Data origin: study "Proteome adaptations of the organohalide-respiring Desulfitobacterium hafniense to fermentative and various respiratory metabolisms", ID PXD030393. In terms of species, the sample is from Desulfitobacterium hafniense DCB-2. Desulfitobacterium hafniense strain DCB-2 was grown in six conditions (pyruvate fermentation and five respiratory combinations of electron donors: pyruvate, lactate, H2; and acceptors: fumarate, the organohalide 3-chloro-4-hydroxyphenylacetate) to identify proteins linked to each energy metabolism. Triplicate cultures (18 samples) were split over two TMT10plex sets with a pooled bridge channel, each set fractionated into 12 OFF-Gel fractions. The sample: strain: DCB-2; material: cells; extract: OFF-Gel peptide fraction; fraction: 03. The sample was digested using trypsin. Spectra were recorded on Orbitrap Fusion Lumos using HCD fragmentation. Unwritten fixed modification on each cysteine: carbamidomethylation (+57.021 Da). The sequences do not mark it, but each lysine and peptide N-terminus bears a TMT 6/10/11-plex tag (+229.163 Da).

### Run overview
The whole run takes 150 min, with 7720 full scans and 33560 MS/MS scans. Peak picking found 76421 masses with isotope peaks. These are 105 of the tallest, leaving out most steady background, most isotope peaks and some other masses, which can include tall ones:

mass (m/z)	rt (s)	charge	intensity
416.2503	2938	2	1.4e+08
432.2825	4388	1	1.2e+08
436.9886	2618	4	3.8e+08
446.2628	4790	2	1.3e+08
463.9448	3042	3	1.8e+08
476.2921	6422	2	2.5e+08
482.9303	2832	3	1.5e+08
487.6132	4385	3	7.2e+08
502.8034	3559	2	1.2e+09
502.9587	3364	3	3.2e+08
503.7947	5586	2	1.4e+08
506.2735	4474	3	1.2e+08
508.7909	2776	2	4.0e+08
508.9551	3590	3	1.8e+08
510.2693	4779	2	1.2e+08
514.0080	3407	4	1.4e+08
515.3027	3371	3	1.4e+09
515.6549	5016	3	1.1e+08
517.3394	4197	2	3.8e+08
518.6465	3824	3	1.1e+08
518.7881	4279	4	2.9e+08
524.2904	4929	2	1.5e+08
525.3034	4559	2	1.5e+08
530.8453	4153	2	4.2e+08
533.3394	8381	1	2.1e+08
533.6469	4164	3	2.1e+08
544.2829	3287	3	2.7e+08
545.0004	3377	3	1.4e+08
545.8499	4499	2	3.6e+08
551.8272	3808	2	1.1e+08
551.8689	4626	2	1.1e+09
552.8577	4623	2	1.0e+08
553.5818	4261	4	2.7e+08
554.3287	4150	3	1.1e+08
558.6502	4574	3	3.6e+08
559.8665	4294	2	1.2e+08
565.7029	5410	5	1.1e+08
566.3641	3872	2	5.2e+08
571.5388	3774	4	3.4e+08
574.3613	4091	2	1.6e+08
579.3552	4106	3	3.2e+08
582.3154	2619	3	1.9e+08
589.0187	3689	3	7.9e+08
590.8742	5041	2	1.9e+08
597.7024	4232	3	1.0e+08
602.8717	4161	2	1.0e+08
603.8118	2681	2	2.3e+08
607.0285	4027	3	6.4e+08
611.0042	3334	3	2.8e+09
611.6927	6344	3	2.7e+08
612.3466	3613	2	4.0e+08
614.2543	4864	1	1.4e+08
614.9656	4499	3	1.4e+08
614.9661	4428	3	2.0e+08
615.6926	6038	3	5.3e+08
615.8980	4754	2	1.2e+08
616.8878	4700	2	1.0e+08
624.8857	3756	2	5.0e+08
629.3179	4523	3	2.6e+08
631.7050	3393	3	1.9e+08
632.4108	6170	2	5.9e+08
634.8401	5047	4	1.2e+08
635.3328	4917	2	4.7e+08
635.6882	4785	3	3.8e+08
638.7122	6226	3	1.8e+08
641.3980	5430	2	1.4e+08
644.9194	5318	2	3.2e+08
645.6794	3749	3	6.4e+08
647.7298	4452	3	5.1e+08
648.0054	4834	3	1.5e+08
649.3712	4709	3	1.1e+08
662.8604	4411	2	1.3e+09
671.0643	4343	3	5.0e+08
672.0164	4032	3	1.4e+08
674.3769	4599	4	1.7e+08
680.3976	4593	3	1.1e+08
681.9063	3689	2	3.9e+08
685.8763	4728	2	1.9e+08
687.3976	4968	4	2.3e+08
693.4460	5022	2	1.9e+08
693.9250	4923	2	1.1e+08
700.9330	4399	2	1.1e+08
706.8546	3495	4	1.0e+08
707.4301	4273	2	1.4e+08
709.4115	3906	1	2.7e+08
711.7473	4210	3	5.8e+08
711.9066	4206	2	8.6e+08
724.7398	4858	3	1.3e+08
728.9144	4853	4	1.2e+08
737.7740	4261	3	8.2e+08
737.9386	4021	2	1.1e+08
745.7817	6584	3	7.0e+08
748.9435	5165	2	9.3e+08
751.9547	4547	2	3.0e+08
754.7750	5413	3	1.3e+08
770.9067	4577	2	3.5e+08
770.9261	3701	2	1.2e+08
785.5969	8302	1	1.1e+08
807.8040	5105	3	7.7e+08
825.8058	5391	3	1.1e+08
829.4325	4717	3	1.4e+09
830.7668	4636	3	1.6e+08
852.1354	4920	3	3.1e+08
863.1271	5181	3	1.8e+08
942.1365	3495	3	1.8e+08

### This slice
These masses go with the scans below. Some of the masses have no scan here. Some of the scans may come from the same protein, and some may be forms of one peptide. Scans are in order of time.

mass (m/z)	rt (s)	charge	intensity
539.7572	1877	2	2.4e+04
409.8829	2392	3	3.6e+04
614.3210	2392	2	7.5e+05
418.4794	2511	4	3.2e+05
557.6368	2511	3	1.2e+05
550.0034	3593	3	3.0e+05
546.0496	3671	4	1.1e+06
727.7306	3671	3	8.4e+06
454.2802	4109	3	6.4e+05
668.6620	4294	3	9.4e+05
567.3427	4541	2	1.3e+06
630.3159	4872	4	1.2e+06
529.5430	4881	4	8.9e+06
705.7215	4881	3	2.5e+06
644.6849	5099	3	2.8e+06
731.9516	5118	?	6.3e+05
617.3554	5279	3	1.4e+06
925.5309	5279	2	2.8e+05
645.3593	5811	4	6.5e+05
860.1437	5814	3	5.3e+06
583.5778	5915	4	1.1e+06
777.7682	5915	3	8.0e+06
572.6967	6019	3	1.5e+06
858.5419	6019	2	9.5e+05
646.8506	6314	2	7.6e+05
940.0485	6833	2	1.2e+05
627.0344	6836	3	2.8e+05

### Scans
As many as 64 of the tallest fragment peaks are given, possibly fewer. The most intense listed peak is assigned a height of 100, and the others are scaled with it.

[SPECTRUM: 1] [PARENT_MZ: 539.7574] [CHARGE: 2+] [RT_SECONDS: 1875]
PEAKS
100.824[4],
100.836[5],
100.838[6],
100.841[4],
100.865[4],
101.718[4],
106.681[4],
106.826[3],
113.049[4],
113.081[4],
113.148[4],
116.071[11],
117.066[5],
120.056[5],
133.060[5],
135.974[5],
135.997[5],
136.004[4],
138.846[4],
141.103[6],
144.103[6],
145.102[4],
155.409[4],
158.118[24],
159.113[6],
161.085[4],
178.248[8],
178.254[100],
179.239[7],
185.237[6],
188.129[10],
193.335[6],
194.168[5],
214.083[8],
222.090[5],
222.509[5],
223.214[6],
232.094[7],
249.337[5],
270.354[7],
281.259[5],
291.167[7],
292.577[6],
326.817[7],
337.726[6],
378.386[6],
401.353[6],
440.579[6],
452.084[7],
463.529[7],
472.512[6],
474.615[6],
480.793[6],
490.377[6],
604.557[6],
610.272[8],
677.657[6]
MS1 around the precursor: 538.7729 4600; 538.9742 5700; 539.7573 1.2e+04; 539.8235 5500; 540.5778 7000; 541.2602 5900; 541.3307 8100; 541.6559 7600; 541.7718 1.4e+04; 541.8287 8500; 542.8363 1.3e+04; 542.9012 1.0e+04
Plausible peptides: no reliable match

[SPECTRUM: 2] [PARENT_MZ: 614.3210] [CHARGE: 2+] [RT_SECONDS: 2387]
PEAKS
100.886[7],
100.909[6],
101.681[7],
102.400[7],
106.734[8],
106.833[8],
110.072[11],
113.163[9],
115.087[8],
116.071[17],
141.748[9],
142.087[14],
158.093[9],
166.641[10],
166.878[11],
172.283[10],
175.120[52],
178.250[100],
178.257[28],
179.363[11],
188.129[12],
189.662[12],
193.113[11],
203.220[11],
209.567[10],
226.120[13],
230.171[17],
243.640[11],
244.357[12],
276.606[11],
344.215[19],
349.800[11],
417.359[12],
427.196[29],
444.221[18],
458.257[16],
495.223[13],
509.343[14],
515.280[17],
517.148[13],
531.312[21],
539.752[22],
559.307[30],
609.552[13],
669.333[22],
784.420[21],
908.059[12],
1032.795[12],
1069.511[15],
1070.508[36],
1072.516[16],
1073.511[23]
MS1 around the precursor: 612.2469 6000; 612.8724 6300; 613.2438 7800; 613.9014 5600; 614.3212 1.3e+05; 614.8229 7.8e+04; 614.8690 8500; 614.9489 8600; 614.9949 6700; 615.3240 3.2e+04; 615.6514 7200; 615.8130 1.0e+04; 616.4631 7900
Plausible peptides:
  NNTPQPGDR | 95%
Source protein: Selenide, water dikinase (selD, B8FWU2)
Fragment assignments: y1 at 175.120; y4 at 444.221; y6 at 669.333; b1 at 344.215; b2 at 458.257; b3 at 559.307; b5 at 784.420; y1-NH3 at 158.093; y4-NH3 at 427.196; a3 at 531.312; internal-PQPGD at 495.223; tag ion at 230.171

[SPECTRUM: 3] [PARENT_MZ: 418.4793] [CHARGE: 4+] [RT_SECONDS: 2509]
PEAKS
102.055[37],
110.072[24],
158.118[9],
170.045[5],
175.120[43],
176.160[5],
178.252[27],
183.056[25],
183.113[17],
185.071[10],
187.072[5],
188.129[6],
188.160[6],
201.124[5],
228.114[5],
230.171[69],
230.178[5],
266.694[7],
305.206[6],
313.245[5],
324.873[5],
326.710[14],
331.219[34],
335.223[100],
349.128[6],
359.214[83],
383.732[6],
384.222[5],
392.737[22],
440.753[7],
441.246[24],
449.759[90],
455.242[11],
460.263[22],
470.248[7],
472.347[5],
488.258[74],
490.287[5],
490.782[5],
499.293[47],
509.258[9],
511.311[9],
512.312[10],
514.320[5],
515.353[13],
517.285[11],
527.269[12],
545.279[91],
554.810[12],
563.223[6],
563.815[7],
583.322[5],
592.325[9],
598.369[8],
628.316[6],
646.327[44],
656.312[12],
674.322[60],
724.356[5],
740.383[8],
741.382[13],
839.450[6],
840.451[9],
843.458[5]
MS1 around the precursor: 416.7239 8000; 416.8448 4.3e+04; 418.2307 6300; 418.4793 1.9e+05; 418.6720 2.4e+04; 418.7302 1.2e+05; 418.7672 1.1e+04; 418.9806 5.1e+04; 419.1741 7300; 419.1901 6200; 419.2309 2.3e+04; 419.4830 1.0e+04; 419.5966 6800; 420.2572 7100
Plausible peptides:
  EEGQ[Deamidated]VNDHKR | 99%
Source protein: DnaA N-terminal domain-containing protein (Dhaf_1987, B8FRB2)
Fragment assignments: y1 at 175.120; y2²⁺ at 266.694; y3²⁺ at 335.223; y4²⁺ at 392.737; y5²⁺ at 449.759; y6²⁺ at 499.293; y7²⁺ at 563.815; y8²⁺ at 592.325; b1 at 359.214; b2 at 488.258; b3 at 545.279; b4 at 674.322; y2-NH3 at 515.353; y3-NH3²⁺ at 326.710; y4-H2O²⁺ at 383.732; y4-NH3²⁺ at 384.222; y5-H2O²⁺ at 440.753; y5-NH3²⁺ at 441.246; y6-H2O²⁺ at 490.287; y6-NH3²⁺ at 490.782; y7-H2O²⁺ at 554.810; y8-H2O²⁺ at 583.322; b2-H2O at 470.248; b3-H2O at 527.269; b4-H2O at 656.312; b9-NH3²⁺ at 740.383; a1 at 331.219; a2 at 460.263; a3 at 517.285; a4 at 646.327; internal-EG at 187.072; E immonium at 102.055; H immonium at 110.072; tag ion at 230.171

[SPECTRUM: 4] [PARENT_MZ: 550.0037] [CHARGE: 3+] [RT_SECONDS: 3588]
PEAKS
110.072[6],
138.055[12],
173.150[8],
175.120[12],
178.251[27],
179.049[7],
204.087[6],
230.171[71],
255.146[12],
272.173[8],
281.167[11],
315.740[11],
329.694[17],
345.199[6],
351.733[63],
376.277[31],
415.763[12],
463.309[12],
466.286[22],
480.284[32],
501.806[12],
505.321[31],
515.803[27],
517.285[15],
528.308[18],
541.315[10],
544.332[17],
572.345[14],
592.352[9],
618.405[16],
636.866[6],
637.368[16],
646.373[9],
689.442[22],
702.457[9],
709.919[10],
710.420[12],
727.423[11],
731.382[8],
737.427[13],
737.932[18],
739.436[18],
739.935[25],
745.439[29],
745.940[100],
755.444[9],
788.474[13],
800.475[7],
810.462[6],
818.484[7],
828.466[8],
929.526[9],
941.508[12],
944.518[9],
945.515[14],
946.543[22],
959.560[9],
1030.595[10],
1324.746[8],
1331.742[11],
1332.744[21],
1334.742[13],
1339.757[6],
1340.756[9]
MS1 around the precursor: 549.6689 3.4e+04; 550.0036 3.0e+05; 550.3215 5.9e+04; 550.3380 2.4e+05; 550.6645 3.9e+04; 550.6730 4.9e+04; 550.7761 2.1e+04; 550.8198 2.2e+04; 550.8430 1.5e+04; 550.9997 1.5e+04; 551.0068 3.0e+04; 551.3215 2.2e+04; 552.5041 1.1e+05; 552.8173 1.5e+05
Plausible peptides:
  KDQQ[Deamidated]AIEK | 98%
Source protein: Endonuclease MutS2 (mutS2, B8G0M9)
Fragment assignments: y1 at 376.277; y2 at 505.321; y3 at 618.405; y4 at 689.442; y5 at 818.484; y6 at 946.543; b2 at 702.457; b2²⁺ at 351.733; b3²⁺ at 415.763; b4 at 959.560; b4²⁺ at 480.284; b5 at 1030.595; b5²⁺ at 515.803; b6²⁺ at 572.345; b7²⁺ at 636.866; y5-H2O at 800.475; y6-NH3 at 929.526; precursor-NH3³⁺ at 544.332; tag ion at 230.171

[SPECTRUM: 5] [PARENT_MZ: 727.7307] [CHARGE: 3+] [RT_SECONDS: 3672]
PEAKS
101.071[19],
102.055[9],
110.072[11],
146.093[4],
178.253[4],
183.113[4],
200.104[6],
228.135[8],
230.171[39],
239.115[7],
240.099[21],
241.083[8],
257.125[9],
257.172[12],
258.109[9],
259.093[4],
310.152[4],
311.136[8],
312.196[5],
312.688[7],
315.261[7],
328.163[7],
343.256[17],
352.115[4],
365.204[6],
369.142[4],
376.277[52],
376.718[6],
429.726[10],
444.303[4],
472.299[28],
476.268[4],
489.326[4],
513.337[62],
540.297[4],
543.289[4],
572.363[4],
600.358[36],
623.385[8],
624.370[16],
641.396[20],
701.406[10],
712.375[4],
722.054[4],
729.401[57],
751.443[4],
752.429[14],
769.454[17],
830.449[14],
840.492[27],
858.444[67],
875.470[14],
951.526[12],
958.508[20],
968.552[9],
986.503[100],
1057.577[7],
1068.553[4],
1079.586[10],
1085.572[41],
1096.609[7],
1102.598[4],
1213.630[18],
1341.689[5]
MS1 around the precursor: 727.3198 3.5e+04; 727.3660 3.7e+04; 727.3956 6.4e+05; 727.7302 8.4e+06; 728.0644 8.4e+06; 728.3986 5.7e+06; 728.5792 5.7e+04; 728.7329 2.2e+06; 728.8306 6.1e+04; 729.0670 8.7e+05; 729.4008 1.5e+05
Plausible peptides:
  LEQEEQVQQAQQHK | 99%
Source protein: Peptidase U32 (Dhaf_0229, B8G0M8)
Fragment assignments: y1 at 376.277; y2 at 513.337; y2²⁺ at 257.172; y3 at 641.396; y4 at 769.454; y5 at 840.492; y6 at 968.552; y7 at 1096.609; b1 at 343.256; b2 at 472.299; b3 at 600.358; b4 at 729.401; b5 at 858.444; b6 at 986.503; b7 at 1085.572; b8 at 1213.630; b9 at 1341.689; y3-H2O at 623.385; y3-NH3 at 624.370; y3-NH3²⁺ at 312.688; y4-H2O at 751.443; y4-NH3 at 752.429; y4-NH3²⁺ at 376.718; y6-NH3 at 951.526; y6-NH3²⁺ at 476.268; y7-NH3 at 1079.586; y7-NH3²⁺ at 540.297; b4-NH3 at 712.375; b7-NH3 at 1068.553; a1 at 315.261; a2 at 444.303; a3 at 572.363; a4 at 701.406; a5 at 830.449; a6 at 958.508; a7 at 1057.577; precursor-NH3³⁺ at 722.054; internal-QA at 200.104; internal-QV at 228.135; internal-EQ-H2O at 240.099; internal-EE-H2O at 241.083; internal-QQ at 257.125; internal-EQ at 258.109; internal-EE at 259.093; internal-QQA at 328.163; Q immonium at 101.071; E immonium at 102.055; H immonium at 110.072; tag ion at 230.171

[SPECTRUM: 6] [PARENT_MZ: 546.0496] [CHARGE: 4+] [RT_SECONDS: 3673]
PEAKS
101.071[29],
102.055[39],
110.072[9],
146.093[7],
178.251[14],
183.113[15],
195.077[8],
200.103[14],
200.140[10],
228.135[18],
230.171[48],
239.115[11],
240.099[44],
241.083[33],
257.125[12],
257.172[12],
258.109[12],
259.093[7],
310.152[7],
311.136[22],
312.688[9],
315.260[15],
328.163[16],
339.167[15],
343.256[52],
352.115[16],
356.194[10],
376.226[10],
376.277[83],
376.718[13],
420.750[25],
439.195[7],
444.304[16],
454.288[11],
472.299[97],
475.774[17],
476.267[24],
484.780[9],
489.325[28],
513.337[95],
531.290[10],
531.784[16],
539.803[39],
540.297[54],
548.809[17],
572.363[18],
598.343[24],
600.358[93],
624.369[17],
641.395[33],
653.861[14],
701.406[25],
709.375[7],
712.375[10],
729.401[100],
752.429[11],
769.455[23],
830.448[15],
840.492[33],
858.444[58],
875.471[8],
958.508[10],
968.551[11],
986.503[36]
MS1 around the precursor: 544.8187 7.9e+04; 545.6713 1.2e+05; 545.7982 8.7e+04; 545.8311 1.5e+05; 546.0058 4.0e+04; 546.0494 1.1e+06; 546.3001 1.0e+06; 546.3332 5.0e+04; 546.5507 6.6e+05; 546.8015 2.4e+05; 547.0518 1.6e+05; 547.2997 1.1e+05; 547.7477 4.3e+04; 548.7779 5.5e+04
Same neutral mass as scan 5, in a different charge state and at about the same time. Recurring here: scan 5's b6, y1, y2, y2²⁺, y3, y4, y5 and y6.
Plausible peptides:
  LEQEEQVQQAQQHK | 99%
Source protein: Peptidase U32 (Dhaf_0229, B8G0M8)
Fragment assignments: y1 at 376.277; y2 at 513.337; y2²⁺ at 257.172; y3 at 641.395; y4 at 769.455; y5 at 840.492; y5²⁺ at 420.750; y6 at 968.551; y6²⁺ at 484.780; y7²⁺ at 548.809; y8²⁺ at 598.343; b1 at 343.256; b2 at 472.299; b3 at 600.358; b4 at 729.401; b5 at 858.444; b6 at 986.503; y3-NH3 at 624.369; y3-NH3²⁺ at 312.688; y4-NH3 at 752.429; y4-NH3²⁺ at 376.718; y6-NH3²⁺ at 476.267; y7-NH3²⁺ at 540.297; y9-NH3²⁺ at 653.861; b2-H2O at 454.288; b4-NH3 at 712.375; a1 at 315.260; a2 at 444.304; a3 at 572.363; a4 at 701.406; a5 at 830.448; a6 at 958.508; internal-QA at 200.103; internal-QV-CO at 200.140; internal-QV at 228.135; internal-EQ-H2O at 240.099; internal-EE-H2O at 241.083; internal-QQ at 257.125; internal-EQ at 258.109; internal-EE at 259.093; internal-QQA at 328.163; internal-QVQ at 356.194; Q immonium at 101.071; E immonium at 102.055; H immonium at 110.072; tag ion at 230.171

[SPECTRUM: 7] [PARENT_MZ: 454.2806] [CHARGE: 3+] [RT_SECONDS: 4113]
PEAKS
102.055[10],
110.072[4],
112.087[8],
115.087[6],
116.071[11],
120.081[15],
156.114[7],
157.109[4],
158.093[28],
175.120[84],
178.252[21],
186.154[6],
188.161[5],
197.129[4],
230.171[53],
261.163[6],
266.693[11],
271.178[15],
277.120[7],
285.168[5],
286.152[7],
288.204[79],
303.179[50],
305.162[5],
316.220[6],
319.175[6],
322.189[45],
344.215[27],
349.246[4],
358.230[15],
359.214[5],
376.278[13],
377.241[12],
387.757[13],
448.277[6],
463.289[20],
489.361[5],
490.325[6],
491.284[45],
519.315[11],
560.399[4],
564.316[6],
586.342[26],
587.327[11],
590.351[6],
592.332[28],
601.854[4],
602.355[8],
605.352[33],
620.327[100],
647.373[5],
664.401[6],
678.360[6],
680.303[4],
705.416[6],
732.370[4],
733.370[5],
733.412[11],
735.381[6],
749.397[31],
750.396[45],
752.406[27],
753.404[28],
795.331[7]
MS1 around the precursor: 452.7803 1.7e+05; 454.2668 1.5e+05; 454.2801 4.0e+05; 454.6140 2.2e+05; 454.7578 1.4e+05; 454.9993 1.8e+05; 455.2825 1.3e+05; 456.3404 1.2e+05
Plausible peptides:
  EIDLEKR | 85%
  something unlisted | 15%
Source protein: Endonuclease MutS2 (mutS2, B8G0M9)
Fragment assignments: y1 at 175.120; y2²⁺ at 266.693; y4²⁺ at 387.757; b1 at 359.214; b3 at 587.327; y1-H2O at 157.109; y1-NH3 at 158.093; precursor-H2O³⁺ at 448.277; E immonium at 102.055; R-NH3 immonium at 112.087; tag ion at 230.171

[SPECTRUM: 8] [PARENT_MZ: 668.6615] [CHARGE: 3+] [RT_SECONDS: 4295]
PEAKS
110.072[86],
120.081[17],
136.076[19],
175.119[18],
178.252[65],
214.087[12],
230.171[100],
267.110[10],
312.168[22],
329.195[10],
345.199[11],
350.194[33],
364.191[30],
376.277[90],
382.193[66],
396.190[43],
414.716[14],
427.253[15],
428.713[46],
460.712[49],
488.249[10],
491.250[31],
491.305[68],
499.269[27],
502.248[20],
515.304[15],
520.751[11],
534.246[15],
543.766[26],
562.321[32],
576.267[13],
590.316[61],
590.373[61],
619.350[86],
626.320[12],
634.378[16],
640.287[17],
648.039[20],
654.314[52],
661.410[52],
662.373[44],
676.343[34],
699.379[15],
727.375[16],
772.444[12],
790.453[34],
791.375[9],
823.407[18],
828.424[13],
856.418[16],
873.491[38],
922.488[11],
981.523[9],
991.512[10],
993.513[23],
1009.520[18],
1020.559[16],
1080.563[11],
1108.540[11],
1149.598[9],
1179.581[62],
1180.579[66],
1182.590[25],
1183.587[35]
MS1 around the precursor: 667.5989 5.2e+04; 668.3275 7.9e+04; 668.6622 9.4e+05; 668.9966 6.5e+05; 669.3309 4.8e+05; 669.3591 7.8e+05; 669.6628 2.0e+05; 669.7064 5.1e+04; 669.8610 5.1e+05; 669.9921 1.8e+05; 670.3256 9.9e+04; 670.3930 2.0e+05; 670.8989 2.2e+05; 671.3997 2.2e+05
Plausible peptides:
  M[Oxidation]NYHEFM[Oxidation]EAVDK | 99%
Source protein: Uncharacterized protein (Dhaf_0672, B8FVV1)
Fragment assignments: y1 at 376.277; y2 at 491.305; y3 at 590.373; y4 at 661.410; y5 at 790.453; b2 at 491.250; b3 at 654.314; b4 at 791.375; b4²⁺ at 396.190; b5²⁺ at 460.712; b6²⁺ at 534.246; y5-H2O at 772.444; y6-CH4SO at 873.491; y7-CH4SO at 1020.559; y8-CH4SO at 1149.598; b2-CH4SO at 427.253; b3-CH4SO at 590.316; b4-CH4SO at 727.375; b5-CH4SO at 856.418; a3 at 626.320; H immonium at 110.072; F immonium at 120.081; Y immonium at 136.076; tag ion at 230.171

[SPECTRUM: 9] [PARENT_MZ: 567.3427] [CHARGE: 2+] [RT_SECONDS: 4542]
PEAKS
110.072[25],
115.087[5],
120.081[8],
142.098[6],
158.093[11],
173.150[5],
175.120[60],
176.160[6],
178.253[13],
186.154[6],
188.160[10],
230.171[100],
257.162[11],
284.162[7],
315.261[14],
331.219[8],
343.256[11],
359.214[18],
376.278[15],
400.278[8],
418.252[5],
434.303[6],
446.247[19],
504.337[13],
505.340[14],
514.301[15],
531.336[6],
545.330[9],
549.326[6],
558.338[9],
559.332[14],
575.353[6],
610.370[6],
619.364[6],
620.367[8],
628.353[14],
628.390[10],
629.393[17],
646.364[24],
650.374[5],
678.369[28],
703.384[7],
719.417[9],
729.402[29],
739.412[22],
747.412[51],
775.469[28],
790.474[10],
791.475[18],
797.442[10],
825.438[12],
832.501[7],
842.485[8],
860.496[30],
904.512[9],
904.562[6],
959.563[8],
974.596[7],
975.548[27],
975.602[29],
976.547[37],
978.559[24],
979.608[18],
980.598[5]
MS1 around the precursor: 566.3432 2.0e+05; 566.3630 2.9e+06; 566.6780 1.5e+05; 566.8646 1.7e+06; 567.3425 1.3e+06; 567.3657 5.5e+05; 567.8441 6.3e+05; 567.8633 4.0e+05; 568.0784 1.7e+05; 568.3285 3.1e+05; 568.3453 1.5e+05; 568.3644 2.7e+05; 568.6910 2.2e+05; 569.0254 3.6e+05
Plausible peptides:
  ESISTLVR | 99%
Source protein: Transcriptional regulator, GntR family (Dhaf_4635, B8FXN5)
Fragment assignments: y1 at 175.120; y5 at 575.353; y7 at 775.469; b1 at 359.214; b2 at 446.247; b3 at 559.332; b4 at 646.364; b5 at 747.412; b6 at 860.496; b7 at 959.563; y1-NH3 at 158.093; y2-NH3 at 257.162; b4-H2O at 628.353; b5-H2O at 729.402; b6-H2O at 842.485; a1 at 331.219; a2 at 418.252; a3 at 531.336; a5 at 719.417; a6 at 832.501; precursor-H2O²⁺ at 558.338; tag ion at 230.171

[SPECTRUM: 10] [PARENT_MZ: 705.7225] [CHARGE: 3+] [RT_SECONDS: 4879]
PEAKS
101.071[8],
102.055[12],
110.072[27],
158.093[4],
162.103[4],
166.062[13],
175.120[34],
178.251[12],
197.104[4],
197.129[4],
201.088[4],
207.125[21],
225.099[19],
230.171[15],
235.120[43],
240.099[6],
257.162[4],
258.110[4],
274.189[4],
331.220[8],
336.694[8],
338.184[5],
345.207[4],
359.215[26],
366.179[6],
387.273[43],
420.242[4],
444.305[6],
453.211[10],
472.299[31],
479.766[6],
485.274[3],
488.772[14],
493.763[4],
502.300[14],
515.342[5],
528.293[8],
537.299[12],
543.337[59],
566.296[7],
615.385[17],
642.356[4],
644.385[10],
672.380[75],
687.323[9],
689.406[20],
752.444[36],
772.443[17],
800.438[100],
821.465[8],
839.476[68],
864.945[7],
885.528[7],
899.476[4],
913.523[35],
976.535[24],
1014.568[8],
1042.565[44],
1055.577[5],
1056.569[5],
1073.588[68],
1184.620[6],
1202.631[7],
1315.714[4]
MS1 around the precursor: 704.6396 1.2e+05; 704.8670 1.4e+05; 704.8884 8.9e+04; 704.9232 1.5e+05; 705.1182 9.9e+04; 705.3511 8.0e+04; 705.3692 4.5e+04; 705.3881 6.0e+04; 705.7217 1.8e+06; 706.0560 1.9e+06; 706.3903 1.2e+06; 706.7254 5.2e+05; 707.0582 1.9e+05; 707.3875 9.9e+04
Plausible peptides:
  ELAEQLEPHSHLDLVR | 99%
Source protein: Endonuclease MutS2 (mutS2, B8G0M9)
Fragment assignments: y1 at 175.120; y2 at 274.189; y3 at 387.273; y4 at 502.300; y5 at 615.385; y6 at 752.444; y7 at 839.476; y7²⁺ at 420.242; y8 at 976.535; y8²⁺ at 488.772; y9 at 1073.588; y9²⁺ at 537.299; y10 at 1202.631; y11 at 1315.714; b1 at 359.215; b2 at 472.299; b3 at 543.337; b4 at 672.380; b5 at 800.438; b6 at 913.523; b7 at 1042.565; b13²⁺ at 864.945; y1-NH3 at 158.093; y2-NH3 at 257.162; y4-NH3 at 485.274; y7-H2O at 821.465; y8-H2O²⁺ at 479.766; y9-H2O at 1055.577; y9-NH3 at 1056.569; y9-H2O²⁺ at 528.293; y10-H2O at 1184.620; a1 at 331.220; a2 at 444.305; a3 at 515.342; a4 at 644.385; a5 at 772.443; a6 at 885.528; a7 at 1014.568; internal-HS-CO at 197.104; internal-AE at 201.088; internal-PH-CO at 207.125; internal-HS at 225.099; internal-PH at 235.120; internal-EQ-H2O at 240.099; internal-EQ at 258.110; internal-SHL at 338.184; internal-HLD at 366.179; internal-SHLD at 453.211; internal-PHSHLD at 687.323; Q immonium at 101.071; E immonium at 102.055; H immonium at 110.072; tag ion at 230.171

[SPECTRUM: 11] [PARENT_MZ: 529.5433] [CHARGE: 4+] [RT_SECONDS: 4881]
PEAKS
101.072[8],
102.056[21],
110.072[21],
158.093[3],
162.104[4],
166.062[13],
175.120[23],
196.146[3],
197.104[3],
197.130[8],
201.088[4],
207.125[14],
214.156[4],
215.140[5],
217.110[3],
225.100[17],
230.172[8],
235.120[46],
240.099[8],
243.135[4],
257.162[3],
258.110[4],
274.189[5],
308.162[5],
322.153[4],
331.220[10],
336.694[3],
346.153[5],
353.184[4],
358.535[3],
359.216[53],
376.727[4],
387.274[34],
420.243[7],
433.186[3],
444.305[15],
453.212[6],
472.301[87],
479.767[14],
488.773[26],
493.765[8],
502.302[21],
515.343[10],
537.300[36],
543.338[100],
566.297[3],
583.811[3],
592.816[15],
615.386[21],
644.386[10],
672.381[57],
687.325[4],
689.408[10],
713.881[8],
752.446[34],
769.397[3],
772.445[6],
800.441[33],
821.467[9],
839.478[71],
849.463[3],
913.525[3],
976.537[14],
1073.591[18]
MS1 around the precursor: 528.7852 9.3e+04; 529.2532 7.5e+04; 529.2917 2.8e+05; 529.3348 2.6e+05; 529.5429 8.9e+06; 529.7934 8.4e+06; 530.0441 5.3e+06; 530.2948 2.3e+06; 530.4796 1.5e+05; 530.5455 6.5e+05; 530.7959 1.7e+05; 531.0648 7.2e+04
Same neutral mass as scan 10, in a different charge state and at about the same time. The peaks in common include that scan's y5, y6, y7, y7²⁺, y8, y8²⁺, y9 and y9²⁺.
Plausible peptides:
  ELAEQLEPHSHLDLVR | 99%
Source protein: Endonuclease MutS2 (mutS2, B8G0M9)
Fragment assignments: y1 at 175.120; y2 at 274.189; y3 at 387.274; y4 at 502.302; y5 at 615.386; y6 at 752.446; y6²⁺ at 376.727; y7 at 839.478; y7²⁺ at 420.243; y8 at 976.537; y8²⁺ at 488.773; y9 at 1073.591; y9²⁺ at 537.300; y9³⁺ at 358.535; b1 at 359.216; b2 at 472.301; b3 at 543.338; b4 at 672.381; b5 at 800.441; b6 at 913.525; y1-NH3 at 158.093; y2-NH3 at 257.162; y7-H2O at 821.467; y8-H2O²⁺ at 479.767; y10-H2O²⁺ at 592.816; y12-NH3²⁺ at 713.881; a1 at 331.220; a2 at 444.305; a3 at 515.343; a4 at 644.386; a5 at 772.445; internal-HS-CO at 197.104; internal-AE at 201.088; internal-PH-CO at 207.125; internal-LE-CO at 215.140; internal-HS at 225.100; internal-PH at 235.120; internal-EQ-H2O at 240.099; internal-LE at 243.135; internal-EQ at 258.110; internal-PHS at 322.153; internal-SHLD at 453.212; internal-PHSHLD at 687.325; Q immonium at 101.072; E immonium at 102.056; H immonium at 110.072; tag ion at 230.172

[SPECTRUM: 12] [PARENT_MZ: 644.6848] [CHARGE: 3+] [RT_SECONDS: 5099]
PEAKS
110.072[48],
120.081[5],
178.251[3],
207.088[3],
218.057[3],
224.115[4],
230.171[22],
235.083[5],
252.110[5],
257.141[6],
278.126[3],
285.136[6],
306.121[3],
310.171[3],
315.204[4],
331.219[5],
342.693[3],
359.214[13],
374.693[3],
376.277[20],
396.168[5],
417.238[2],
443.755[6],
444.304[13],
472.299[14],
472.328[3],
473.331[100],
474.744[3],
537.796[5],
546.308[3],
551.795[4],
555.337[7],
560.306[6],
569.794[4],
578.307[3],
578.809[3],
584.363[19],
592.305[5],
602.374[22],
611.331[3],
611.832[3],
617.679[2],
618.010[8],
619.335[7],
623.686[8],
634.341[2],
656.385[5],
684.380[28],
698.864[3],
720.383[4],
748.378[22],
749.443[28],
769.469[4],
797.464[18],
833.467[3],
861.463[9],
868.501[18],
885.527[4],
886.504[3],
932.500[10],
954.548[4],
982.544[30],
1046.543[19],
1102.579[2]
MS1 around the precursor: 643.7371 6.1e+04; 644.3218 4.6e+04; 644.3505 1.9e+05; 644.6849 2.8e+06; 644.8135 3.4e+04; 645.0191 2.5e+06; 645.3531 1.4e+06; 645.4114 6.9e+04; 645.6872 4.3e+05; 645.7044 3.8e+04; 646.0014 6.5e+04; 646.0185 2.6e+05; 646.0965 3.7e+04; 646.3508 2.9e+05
Plausible peptides:
  EIM[Oxidation]EIANHFEPK | 99%
Source protein: DUF1836 domain-containing protein (Dhaf_2901, B8FYK1)
Fragment assignments: y1 at 376.277; y2 at 473.331; y3 at 602.374; y4 at 749.443; y5 at 886.504; y5²⁺ at 443.755; b1 at 359.214; b2 at 472.299; b3 at 619.335; b4 at 748.378; b5 at 861.463; b6 at 932.500; b7 at 1046.543; b8²⁺ at 592.305; y3-H2O at 584.363; y6-H2O at 982.544; b3-CH4SO at 555.337; b4-CH4SO at 684.380; b5-CH4SO at 797.464; b6-CH4SO at 868.501; a1 at 331.219; a2 at 444.304; a4 at 720.383; a5 at 833.467; internal-NH-CO at 224.115; internal-NH at 252.110; internal-HF-CO at 257.141; internal-HF at 285.136; H immonium at 110.072; F immonium at 120.081; tag ion at 230.171

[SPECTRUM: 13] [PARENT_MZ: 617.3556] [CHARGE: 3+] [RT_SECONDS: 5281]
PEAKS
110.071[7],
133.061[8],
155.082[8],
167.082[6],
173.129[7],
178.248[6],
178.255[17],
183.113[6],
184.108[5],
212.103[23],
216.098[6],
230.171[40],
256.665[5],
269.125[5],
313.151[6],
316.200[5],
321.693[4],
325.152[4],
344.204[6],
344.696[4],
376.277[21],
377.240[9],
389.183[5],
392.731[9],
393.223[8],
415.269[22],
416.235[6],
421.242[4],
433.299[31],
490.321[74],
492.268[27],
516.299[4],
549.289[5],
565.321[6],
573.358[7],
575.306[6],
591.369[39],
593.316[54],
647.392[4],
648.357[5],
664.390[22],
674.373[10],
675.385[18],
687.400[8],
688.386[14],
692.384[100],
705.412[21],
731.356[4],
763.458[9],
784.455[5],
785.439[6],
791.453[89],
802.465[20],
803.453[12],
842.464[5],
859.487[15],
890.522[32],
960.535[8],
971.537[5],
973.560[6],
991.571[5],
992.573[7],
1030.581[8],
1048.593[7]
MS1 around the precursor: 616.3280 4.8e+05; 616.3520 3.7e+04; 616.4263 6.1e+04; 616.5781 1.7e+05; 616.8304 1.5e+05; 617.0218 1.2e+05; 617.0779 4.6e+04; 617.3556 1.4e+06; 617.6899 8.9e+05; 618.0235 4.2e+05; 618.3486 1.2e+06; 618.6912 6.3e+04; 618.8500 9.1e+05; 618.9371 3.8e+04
Plausible peptides:
  FDTVVVTGPNTGGK | 99%
Source protein: Endonuclease MutS2 (mutS2, B8G0M9)
Fragment assignments: y1 at 376.277; y2 at 433.299; y3 at 490.321; y4 at 591.369; y5 at 705.412; y6 at 802.465; y7 at 859.487; y8 at 960.535; b1 at 377.240; b2 at 492.268; b3 at 593.316; b4 at 692.384; b5 at 791.453; b6 at 890.522; b7 at 991.571; b8 at 1048.593; y4-H2O at 573.358; y5-H2O at 687.400; y5-NH3 at 688.386; y5-H2O²⁺ at 344.204; y5-NH3²⁺ at 344.696; y6-H2O at 784.455; y6-NH3 at 785.439; y6-H2O²⁺ at 392.731; y6-NH3²⁺ at 393.223; y7-NH3 at 842.464; y7-H2O²⁺ at 421.242; b3-H2O at 575.306; b4-H2O at 674.373; b7-H2O at 973.560; b8-H2O at 1030.581; a3 at 565.321; a4 at 664.390; a5 at 763.458; internal-GP at 155.082; internal-PN-CO at 184.108; internal-PN at 212.103; internal-NT at 216.098; internal-GPN at 269.125; internal-PNT at 313.151; tag ion at 230.171

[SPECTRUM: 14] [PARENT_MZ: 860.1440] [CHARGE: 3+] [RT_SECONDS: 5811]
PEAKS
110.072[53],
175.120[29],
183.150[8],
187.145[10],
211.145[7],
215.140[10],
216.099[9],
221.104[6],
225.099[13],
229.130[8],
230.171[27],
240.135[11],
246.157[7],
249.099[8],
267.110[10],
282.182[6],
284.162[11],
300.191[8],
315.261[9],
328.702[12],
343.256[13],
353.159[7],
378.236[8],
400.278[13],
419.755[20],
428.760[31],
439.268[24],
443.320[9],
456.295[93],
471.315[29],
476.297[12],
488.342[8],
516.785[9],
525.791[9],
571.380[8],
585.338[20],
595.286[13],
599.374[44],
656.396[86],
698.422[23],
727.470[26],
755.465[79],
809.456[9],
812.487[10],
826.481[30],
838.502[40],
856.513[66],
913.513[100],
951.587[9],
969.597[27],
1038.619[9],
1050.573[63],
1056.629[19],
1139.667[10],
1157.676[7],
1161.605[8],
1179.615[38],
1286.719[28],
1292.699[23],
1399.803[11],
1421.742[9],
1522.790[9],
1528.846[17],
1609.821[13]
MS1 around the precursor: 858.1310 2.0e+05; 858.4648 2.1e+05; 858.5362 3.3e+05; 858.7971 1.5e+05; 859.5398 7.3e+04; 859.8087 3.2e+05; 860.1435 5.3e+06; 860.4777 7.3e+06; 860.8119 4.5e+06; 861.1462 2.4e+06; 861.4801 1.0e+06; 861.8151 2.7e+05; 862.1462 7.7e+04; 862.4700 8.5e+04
Plausible peptides:
  LGAQGVTLSTELEHSQIEPLAR | 99%
Source protein: Peptidase U32 (Dhaf_0229, B8G0M8)
Fragment assignments: y1 at 175.120; y2 at 246.157; y4 at 456.295; y5 at 585.338; y6 at 698.422; y7 at 826.481; y8 at 913.513; y9 at 1050.573; y9²⁺ at 525.791; y10 at 1179.615; y11 at 1292.699; y12 at 1421.742; y13 at 1522.790; y14 at 1609.821; b1 at 343.256; b2 at 400.278; b3 at 471.315; b4 at 599.374; b5 at 656.396; b6 at 755.465; b7 at 856.513; b8 at 969.597; b9 at 1056.629; b10 at 1157.676; b11 at 1286.719; b12 at 1399.803; b13 at 1528.846; y2-NH3 at 229.130; y4-NH3 at 439.268; y7-NH3 at 809.456; y9-H2O²⁺ at 516.785; y10-H2O at 1161.605; b7-H2O at 838.502; b8-H2O at 951.587; b9-H2O at 1038.619; b10-H2O at 1139.667; a1 at 315.261; a3 at 443.320; a4 at 571.380; a6 at 727.470; internal-PL-CO at 183.150; internal-TL-CO at 187.145; internal-PL at 211.145; internal-TL at 215.140; internal-SQ at 216.099; internal-HS at 225.099; internal-EH-H2O at 249.099; internal-EH at 267.110; internal-PLA at 282.182; internal-HSQ at 353.159; H immonium at 110.072; tag ion at 230.171

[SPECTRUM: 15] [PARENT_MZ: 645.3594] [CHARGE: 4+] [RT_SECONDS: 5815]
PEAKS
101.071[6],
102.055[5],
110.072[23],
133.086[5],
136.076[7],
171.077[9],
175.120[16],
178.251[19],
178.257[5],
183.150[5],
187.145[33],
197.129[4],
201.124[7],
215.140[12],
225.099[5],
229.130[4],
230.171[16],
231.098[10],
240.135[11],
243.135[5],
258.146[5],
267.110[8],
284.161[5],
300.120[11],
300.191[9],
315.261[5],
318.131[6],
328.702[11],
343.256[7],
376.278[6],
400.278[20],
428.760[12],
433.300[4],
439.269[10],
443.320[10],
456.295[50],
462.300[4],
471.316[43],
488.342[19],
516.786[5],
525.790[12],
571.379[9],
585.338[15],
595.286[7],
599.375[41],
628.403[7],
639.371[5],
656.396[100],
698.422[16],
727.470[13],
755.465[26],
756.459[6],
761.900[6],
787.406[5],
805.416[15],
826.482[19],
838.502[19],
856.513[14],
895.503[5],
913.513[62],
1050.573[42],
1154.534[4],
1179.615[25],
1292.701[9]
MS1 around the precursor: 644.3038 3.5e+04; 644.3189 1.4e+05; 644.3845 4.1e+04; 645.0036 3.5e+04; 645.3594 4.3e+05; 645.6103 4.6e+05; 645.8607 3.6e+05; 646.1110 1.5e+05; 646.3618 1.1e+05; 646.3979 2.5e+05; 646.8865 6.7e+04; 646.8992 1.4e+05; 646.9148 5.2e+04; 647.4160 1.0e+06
Same neutral mass as scan 14, at another charge and at about the same time. Recurring here: scan 14's y5, y6, y7, y8, y9, y9²⁺, y10 and y11.
Plausible peptides:
  LGAQGVTLSTELEHSQIEPLAR | 99%
Source protein: Peptidase U32 (Dhaf_0229, B8G0M8)
Fragment assignments: y1 at 175.120; y4 at 456.295; y5 at 585.338; y6 at 698.422; y7 at 826.482; y8 at 913.513; y9 at 1050.573; y9²⁺ at 525.790; y10 at 1179.615; y11 at 1292.701; y13²⁺ at 761.900; y14²⁺ at 805.416; b1 at 343.256; b2 at 400.278; b3 at 471.316; b4 at 599.375; b5 at 656.396; b6 at 755.465; b7 at 856.513; y2-NH3 at 229.130; y4-NH3 at 439.269; y8-H2O at 895.503; y9-H2O²⁺ at 516.786; b5-NH3 at 639.371; b7-H2O at 838.502; a1 at 315.261; a3 at 443.320; a4 at 571.379; a5 at 628.403; a6 at 727.470; internal-TL-CO at 187.145; internal-TL-H2O at 197.129; internal-VT at 201.124; internal-TL at 215.140; internal-HS at 225.099; internal-TE at 231.098; internal-GVT-H2O at 240.135; internal-EL at 243.135; internal-GVT at 258.146; internal-EH at 267.110; internal-STE-H2O at 300.120; internal-STE at 318.131; Q immonium at 101.071; E immonium at 102.055; H immonium at 110.072; tag ion at 230.171

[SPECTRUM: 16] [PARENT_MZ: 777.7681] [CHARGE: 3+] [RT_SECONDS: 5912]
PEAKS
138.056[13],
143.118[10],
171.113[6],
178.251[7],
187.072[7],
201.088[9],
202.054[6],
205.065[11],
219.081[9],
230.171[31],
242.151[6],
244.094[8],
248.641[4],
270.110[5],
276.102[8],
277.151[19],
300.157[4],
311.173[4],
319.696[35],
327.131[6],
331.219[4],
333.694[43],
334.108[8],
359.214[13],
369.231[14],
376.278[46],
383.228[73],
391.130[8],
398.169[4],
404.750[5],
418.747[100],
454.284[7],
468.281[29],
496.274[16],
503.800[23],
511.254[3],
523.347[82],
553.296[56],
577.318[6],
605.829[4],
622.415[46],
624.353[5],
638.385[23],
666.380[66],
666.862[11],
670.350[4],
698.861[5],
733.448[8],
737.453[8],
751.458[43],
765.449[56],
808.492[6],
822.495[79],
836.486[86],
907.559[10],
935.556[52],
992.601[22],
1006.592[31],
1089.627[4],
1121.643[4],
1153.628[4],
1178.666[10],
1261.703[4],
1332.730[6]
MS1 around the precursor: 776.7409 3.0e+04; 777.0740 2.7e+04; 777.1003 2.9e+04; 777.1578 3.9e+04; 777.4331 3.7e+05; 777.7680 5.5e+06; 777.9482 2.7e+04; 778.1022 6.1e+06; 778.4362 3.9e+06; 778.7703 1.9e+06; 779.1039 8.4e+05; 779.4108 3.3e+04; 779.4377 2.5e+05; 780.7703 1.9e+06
Plausible peptides:
  EHGIVAVAM[Oxidation]GEGIAEVFK | 99%
Source protein: Dak phosphatase (Dhaf_3837, B8FS65)
Fragment assignments: y1 at 376.278; y2 at 523.347; y3 at 622.415; y4 at 751.458; y5 at 822.495; y7 at 992.601; y8 at 1121.643; y9 at 1178.666; b1 at 359.214; b2 at 496.274; b2²⁺ at 248.641; b3 at 553.296; b3²⁺ at 277.151; b4 at 666.380; b4²⁺ at 333.694; b5 at 765.449; b5²⁺ at 383.228; b6 at 836.486; b6²⁺ at 418.747; b7 at 935.556; b7²⁺ at 468.281; b8 at 1006.592; b8²⁺ at 503.800; b9 at 1153.628; b9²⁺ at 577.318; b10²⁺ at 605.829; b11²⁺ at 670.350; b12²⁺ at 698.861; y4-H2O at 733.448; y10-CH4SO at 1261.703; b9-CH4SO at 1089.627; a1 at 331.219; a4 at 638.385; a5 at 737.453; a6 at 808.492; a7 at 907.559; internal-GI-CO at 143.118; internal-GI at 171.113; internal-GE at 187.072; internal-AE at 201.088; internal-M[Oxidation]G at 205.065; internal-AM[Oxidation] at 219.081; internal-AVA at 242.151; internal-GEG at 244.094; internal-AM[Oxidation]G at 276.102; internal-EGI at 300.157; internal-M[Oxidation]GE at 334.108; internal-M[Oxidation]GEG at 391.130; tag ion at 230.171

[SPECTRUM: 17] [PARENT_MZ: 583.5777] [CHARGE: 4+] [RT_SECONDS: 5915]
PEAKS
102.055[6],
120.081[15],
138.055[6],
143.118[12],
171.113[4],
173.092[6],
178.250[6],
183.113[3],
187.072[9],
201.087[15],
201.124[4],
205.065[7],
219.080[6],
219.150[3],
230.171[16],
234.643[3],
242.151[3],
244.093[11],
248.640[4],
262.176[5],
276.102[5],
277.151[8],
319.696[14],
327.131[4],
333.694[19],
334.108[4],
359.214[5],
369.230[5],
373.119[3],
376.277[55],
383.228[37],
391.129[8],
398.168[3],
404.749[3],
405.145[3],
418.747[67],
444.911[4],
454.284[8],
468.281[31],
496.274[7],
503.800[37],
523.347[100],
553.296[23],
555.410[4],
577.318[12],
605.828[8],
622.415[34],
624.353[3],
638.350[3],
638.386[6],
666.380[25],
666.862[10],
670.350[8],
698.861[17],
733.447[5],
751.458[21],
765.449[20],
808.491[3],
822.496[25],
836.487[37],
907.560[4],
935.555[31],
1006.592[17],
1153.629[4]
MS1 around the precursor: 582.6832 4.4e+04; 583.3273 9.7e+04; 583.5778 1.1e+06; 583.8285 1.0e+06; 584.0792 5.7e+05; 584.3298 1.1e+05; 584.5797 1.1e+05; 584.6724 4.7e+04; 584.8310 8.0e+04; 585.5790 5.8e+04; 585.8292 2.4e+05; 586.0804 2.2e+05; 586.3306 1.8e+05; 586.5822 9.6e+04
Same neutral mass as scan 16, at another charge and at about the same time. Recurring here: that scan's b10²⁺, b11²⁺, b12²⁺, y1, y2, y3, y4 and y5.
Plausible peptides:
  EHGIVAVAM[Oxidation]GEGIAEVFK | 99%
Source protein: Dak phosphatase (Dhaf_3837, B8FS65)
Fragment assignments: y1 at 376.277; y2 at 523.347; y2²⁺ at 262.176; y3 at 622.415; y4 at 751.458; y5 at 822.496; b1 at 359.214; b2 at 496.274; b2²⁺ at 248.640; b3 at 553.296; b3²⁺ at 277.151; b4 at 666.380; b4²⁺ at 333.694; b5 at 765.449; b5²⁺ at 383.228; b6 at 836.487; b6²⁺ at 418.747; b7 at 935.555; b7²⁺ at 468.281; b8 at 1006.592; b8²⁺ at 503.800; b9 at 1153.629; b9²⁺ at 577.318; b10²⁺ at 605.828; b11²⁺ at 670.350; b12²⁺ at 698.861; y4-H2O at 733.447; a4 at 638.386; a6 at 808.491; a7 at 907.560; internal-GI-CO at 143.118; internal-GI at 171.113; internal-AE-CO at 173.092; internal-GE at 187.072; internal-AE at 201.087; internal-M[Oxidation]G at 205.065; internal-AM[Oxidation] at 219.080; internal-AVA at 242.151; internal-GEG at 244.093; internal-AM[Oxidation]G at 276.102; internal-M[Oxidation]GE at 334.108; internal-M[Oxidation]GEG at 391.129; internal-AM[Oxidation]GE at 405.145; E immonium at 102.055; F immonium at 120.081; tag ion at 230.171

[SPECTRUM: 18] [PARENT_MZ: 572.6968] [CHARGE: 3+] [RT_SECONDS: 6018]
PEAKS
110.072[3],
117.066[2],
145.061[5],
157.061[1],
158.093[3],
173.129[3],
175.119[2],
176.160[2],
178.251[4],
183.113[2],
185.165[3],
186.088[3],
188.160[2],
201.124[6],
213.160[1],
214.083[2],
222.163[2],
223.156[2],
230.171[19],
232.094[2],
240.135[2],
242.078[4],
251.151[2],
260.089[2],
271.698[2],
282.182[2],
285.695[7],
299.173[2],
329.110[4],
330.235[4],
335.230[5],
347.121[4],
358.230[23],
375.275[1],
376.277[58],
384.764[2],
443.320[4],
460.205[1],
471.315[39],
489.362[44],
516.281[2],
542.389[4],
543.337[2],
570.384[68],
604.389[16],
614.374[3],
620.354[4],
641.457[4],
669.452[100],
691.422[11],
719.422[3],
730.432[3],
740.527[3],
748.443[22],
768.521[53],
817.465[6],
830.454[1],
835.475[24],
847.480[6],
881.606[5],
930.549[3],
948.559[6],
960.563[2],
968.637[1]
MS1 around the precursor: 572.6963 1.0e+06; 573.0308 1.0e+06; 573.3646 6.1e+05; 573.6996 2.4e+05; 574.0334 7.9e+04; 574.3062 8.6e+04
Plausible peptides:
  QIVVVLSGSDIK | 99%
Source protein: Extracellular solute-binding protein family 3 (Dhaf_4550, B8FWQ3)
Fragment assignments: y1 at 376.277; y2 at 489.362; y3 at 604.389; y4 at 691.422; y5 at 748.443; y6 at 835.475; y7 at 948.559; b1 at 358.230; b2 at 471.315; b3 at 570.384; b4 at 669.452; b5 at 768.521; b6 at 881.606; b7 at 968.637; y5-H2O at 730.432; y6-H2O at 817.465; y7-H2O at 930.549; a1 at 330.235; a2 at 443.320; a3 at 542.389; a4 at 641.457; a5 at 740.527; internal-SG-CO at 117.066; internal-SG at 145.061; internal-LS-CO at 173.129; internal-LS-H2O at 183.113; internal-IV-CO at 185.165; internal-LS at 201.124; internal-IV at 213.160; internal-SGS-H2O at 214.083; internal-SGS at 232.094; internal-GSD-H2O at 242.078; internal-GSD at 260.089; internal-SGSD at 347.121; tag ion at 230.171

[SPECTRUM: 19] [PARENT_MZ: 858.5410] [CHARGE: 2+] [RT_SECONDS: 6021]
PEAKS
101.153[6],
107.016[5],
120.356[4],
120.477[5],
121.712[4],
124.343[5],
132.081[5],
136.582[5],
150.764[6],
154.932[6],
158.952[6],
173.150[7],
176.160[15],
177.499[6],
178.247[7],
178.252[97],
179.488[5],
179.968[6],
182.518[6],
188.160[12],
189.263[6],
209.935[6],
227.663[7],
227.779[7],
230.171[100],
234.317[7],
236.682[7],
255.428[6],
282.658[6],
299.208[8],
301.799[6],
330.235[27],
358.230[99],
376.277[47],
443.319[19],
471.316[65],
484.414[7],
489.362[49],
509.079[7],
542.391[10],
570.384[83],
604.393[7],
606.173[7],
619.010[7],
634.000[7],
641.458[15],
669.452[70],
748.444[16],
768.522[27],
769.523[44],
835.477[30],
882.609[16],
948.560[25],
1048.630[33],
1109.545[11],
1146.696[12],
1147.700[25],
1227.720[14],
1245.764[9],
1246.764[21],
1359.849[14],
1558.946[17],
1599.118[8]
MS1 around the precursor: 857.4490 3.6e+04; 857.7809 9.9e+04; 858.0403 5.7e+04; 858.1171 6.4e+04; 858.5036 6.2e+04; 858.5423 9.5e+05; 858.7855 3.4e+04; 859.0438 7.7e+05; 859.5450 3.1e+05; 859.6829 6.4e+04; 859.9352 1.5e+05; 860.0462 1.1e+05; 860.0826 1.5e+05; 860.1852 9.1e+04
Same neutral mass as scan 18, in a different charge state and at about the same time. Recurring here: that scan's b4, b5, y1, y2, y3, y5, y6 and y7.
Plausible peptides:
  QIVVVLSGSDIK | 99%
Source protein: Extracellular solute-binding protein family 3 (Dhaf_4550, B8FWQ3)
Fragment assignments: y1 at 376.277; y2 at 489.362; y3 at 604.393; y5 at 748.444; y6 at 835.477; y7 at 948.560; y9 at 1146.696; y10 at 1245.764; b1 at 358.230; b2 at 471.316; b3 at 570.384; b4 at 669.452; b5 at 768.522; b10 at 1227.720; a1 at 330.235; a2 at 443.319; a3 at 542.391; a4 at 641.458; tag ion at 230.171

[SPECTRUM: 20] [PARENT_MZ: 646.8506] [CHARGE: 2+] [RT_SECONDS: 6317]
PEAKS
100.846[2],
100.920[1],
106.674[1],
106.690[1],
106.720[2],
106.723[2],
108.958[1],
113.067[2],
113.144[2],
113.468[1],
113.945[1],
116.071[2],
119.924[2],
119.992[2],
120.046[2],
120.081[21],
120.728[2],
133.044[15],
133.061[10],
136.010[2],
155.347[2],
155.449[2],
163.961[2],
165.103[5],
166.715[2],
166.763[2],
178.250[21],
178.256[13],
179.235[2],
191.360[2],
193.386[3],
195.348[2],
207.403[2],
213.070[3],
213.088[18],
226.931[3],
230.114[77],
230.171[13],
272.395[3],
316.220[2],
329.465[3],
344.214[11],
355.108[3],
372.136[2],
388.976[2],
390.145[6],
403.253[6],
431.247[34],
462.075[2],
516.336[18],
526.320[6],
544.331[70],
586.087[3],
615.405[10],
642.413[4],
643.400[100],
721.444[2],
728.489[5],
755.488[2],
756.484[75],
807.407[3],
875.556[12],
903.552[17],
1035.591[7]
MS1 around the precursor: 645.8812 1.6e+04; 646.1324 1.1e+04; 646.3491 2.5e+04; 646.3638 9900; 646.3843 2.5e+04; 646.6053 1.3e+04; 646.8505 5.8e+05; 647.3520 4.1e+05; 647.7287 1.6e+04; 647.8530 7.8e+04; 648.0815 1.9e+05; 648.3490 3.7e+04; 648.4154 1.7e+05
Plausible peptides:
  NSLVLFCPN | 99%
Source protein: DnaA N-terminal domain-containing protein (Dhaf_1987, B8FRB2)
Fragment assignments: y1 at 133.061; y2 at 230.114; y3 at 390.145; b1 at 344.214; b2 at 431.247; b3 at 544.331; b4 at 643.400; b5 at 756.484; b6 at 903.552; y2-NH3 at 213.088; y3-H2O at 372.136; b3-H2O at 526.320; a1 at 316.220; a2 at 403.253; a3 at 516.336; a4 at 615.405; a5 at 728.489; a6 at 875.556; F immonium at 120.081; C(cam) immonium at 133.044; tag ion at 230.171

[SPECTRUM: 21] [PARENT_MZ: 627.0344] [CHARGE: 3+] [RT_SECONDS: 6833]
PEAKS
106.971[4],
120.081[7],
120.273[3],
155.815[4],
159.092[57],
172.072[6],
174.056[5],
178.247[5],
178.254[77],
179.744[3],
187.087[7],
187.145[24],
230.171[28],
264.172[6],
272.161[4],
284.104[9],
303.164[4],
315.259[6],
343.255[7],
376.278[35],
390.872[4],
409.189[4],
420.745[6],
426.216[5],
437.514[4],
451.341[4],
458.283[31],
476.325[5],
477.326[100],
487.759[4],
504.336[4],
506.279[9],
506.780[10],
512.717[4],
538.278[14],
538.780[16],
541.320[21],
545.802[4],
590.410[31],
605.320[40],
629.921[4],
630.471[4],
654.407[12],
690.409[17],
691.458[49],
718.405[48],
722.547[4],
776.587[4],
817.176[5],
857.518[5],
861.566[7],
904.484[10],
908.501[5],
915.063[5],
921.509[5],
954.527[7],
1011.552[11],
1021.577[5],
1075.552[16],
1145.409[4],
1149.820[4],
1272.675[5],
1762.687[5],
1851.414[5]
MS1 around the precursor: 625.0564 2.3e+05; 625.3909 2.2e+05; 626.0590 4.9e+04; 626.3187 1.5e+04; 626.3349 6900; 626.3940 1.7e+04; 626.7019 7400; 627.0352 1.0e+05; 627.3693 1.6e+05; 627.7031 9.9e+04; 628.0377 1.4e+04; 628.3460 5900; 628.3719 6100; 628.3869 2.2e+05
Plausible peptides:
  IDM[Oxidation]IWNGLTITK | 99%
Source protein: Extracellular solute-binding protein family 3 (Dhaf_4550, B8FWQ3)
Fragment assignments: y1 at 376.278; y2 at 477.326; y3 at 590.410; y4 at 691.458; y6 at 861.566; b1 at 343.255; b2 at 458.283; b3 at 605.320; b4 at 718.405; b5 at 904.484; b7 at 1075.552; b3-CH4SO at 541.320; b4-CH4SO at 654.407; b6-CH4SO at 954.527; b7-CH4SO at 1011.552; a1 at 315.259; a4 at 690.409; internal-NG at 172.072; internal-GLT at 272.161; W immonium at 159.092; tag ion at 230.171

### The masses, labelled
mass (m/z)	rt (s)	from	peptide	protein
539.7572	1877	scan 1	unassigned	-
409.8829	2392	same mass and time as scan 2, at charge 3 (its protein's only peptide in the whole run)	NNTPQPGDR	selD (rests on one peptide)
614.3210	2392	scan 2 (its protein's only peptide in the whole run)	NNTPQPGDR	selD (rests on one peptide)
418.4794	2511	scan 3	EEGQ[Deamidated]VNDHKR	DnaA N-terminal domain-containing protein (B8FRB2)
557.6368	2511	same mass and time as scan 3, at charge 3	EEGQ[Deamidated]VNDHKR	DnaA N-terminal domain-containing protein (B8FRB2)
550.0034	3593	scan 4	KDQQ[Deamidated]AIEK	mutS2
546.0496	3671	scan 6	LEQEEQVQQAQQHK	Peptidase U32 (B8G0M8)
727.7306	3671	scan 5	LEQEEQVQQAQQHK	Peptidase U32 (B8G0M8)
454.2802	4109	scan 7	EIDLEKR	mutS2
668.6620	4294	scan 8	M[Oxidation]NYHEFM[Oxidation]EAVDK	Uncharacterized protein (B8FVV1)
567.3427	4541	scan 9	ESISTLVR	Transcriptional regulator, GntR family (B8FXN5)
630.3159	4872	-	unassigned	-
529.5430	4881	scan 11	ELAEQLEPHSHLDLVR	mutS2
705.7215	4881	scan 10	ELAEQLEPHSHLDLVR	mutS2
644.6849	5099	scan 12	EIM[Oxidation]EIANHFEPK	DUF1836 domain-containing protein (B8FYK1)
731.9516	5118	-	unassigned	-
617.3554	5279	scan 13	FDTVVVTGPNTGGK	mutS2
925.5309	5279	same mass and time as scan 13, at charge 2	FDTVVVTGPNTGGK	mutS2
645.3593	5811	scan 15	LGAQGVTLSTELEHSQIEPLAR	Peptidase U32 (B8G0M8)
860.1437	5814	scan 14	LGAQGVTLSTELEHSQIEPLAR	Peptidase U32 (B8G0M8)
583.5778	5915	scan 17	EHGIVAVAM[Oxidation]GEGIAEVFK	Dak phosphatase (B8FS65)
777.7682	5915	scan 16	EHGIVAVAM[Oxidation]GEGIAEVFK	Dak phosphatase (B8FS65)
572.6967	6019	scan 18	QIVVVLSGSDIK	Extracellular solute-binding protein family 3 (B8FWQ3)
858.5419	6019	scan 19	QIVVVLSGSDIK	Extracellular solute-binding protein family 3 (B8FWQ3)
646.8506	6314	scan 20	NSLVLFCPN	DnaA N-terminal domain-containing protein (B8FRB2)
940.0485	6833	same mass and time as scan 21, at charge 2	IDM[Oxidation]IWNGLTITK	Extracellular solute-binding protein family 3 (B8FWQ3)
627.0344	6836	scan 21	IDM[Oxidation]IWNGLTITK	Extracellular solute-binding protein family 3 (B8FWQ3)

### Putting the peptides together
- Scans 3 and 20: 2 peptides of DnaA N-terminal domain-containing protein (Dhaf_1987, B8FRB2). These scans cover residues 47-55 and 88-97 of its 146 residues.
- Scans 4, 7, 10, 11 and 13: 4 peptides of Endonuclease MutS2 (mutS2, B8G0M9). These scans cover residues 31-46, 326-339, 530-536 and 601-608 of its 789 residues.
- Scans 5, 6, 14 and 15: 2 peptides of Peptidase U32 (Dhaf_0229, B8G0M8). These scans cover residues 545-558 and 701-722 of its 872 residues.
- Scans 18, 19 and 21: 2 peptides of Extracellular solute-binding protein family 3 (Dhaf_4550, B8FWQ3). These scans cover residues 107-118 and 135-146 of its 274 residues.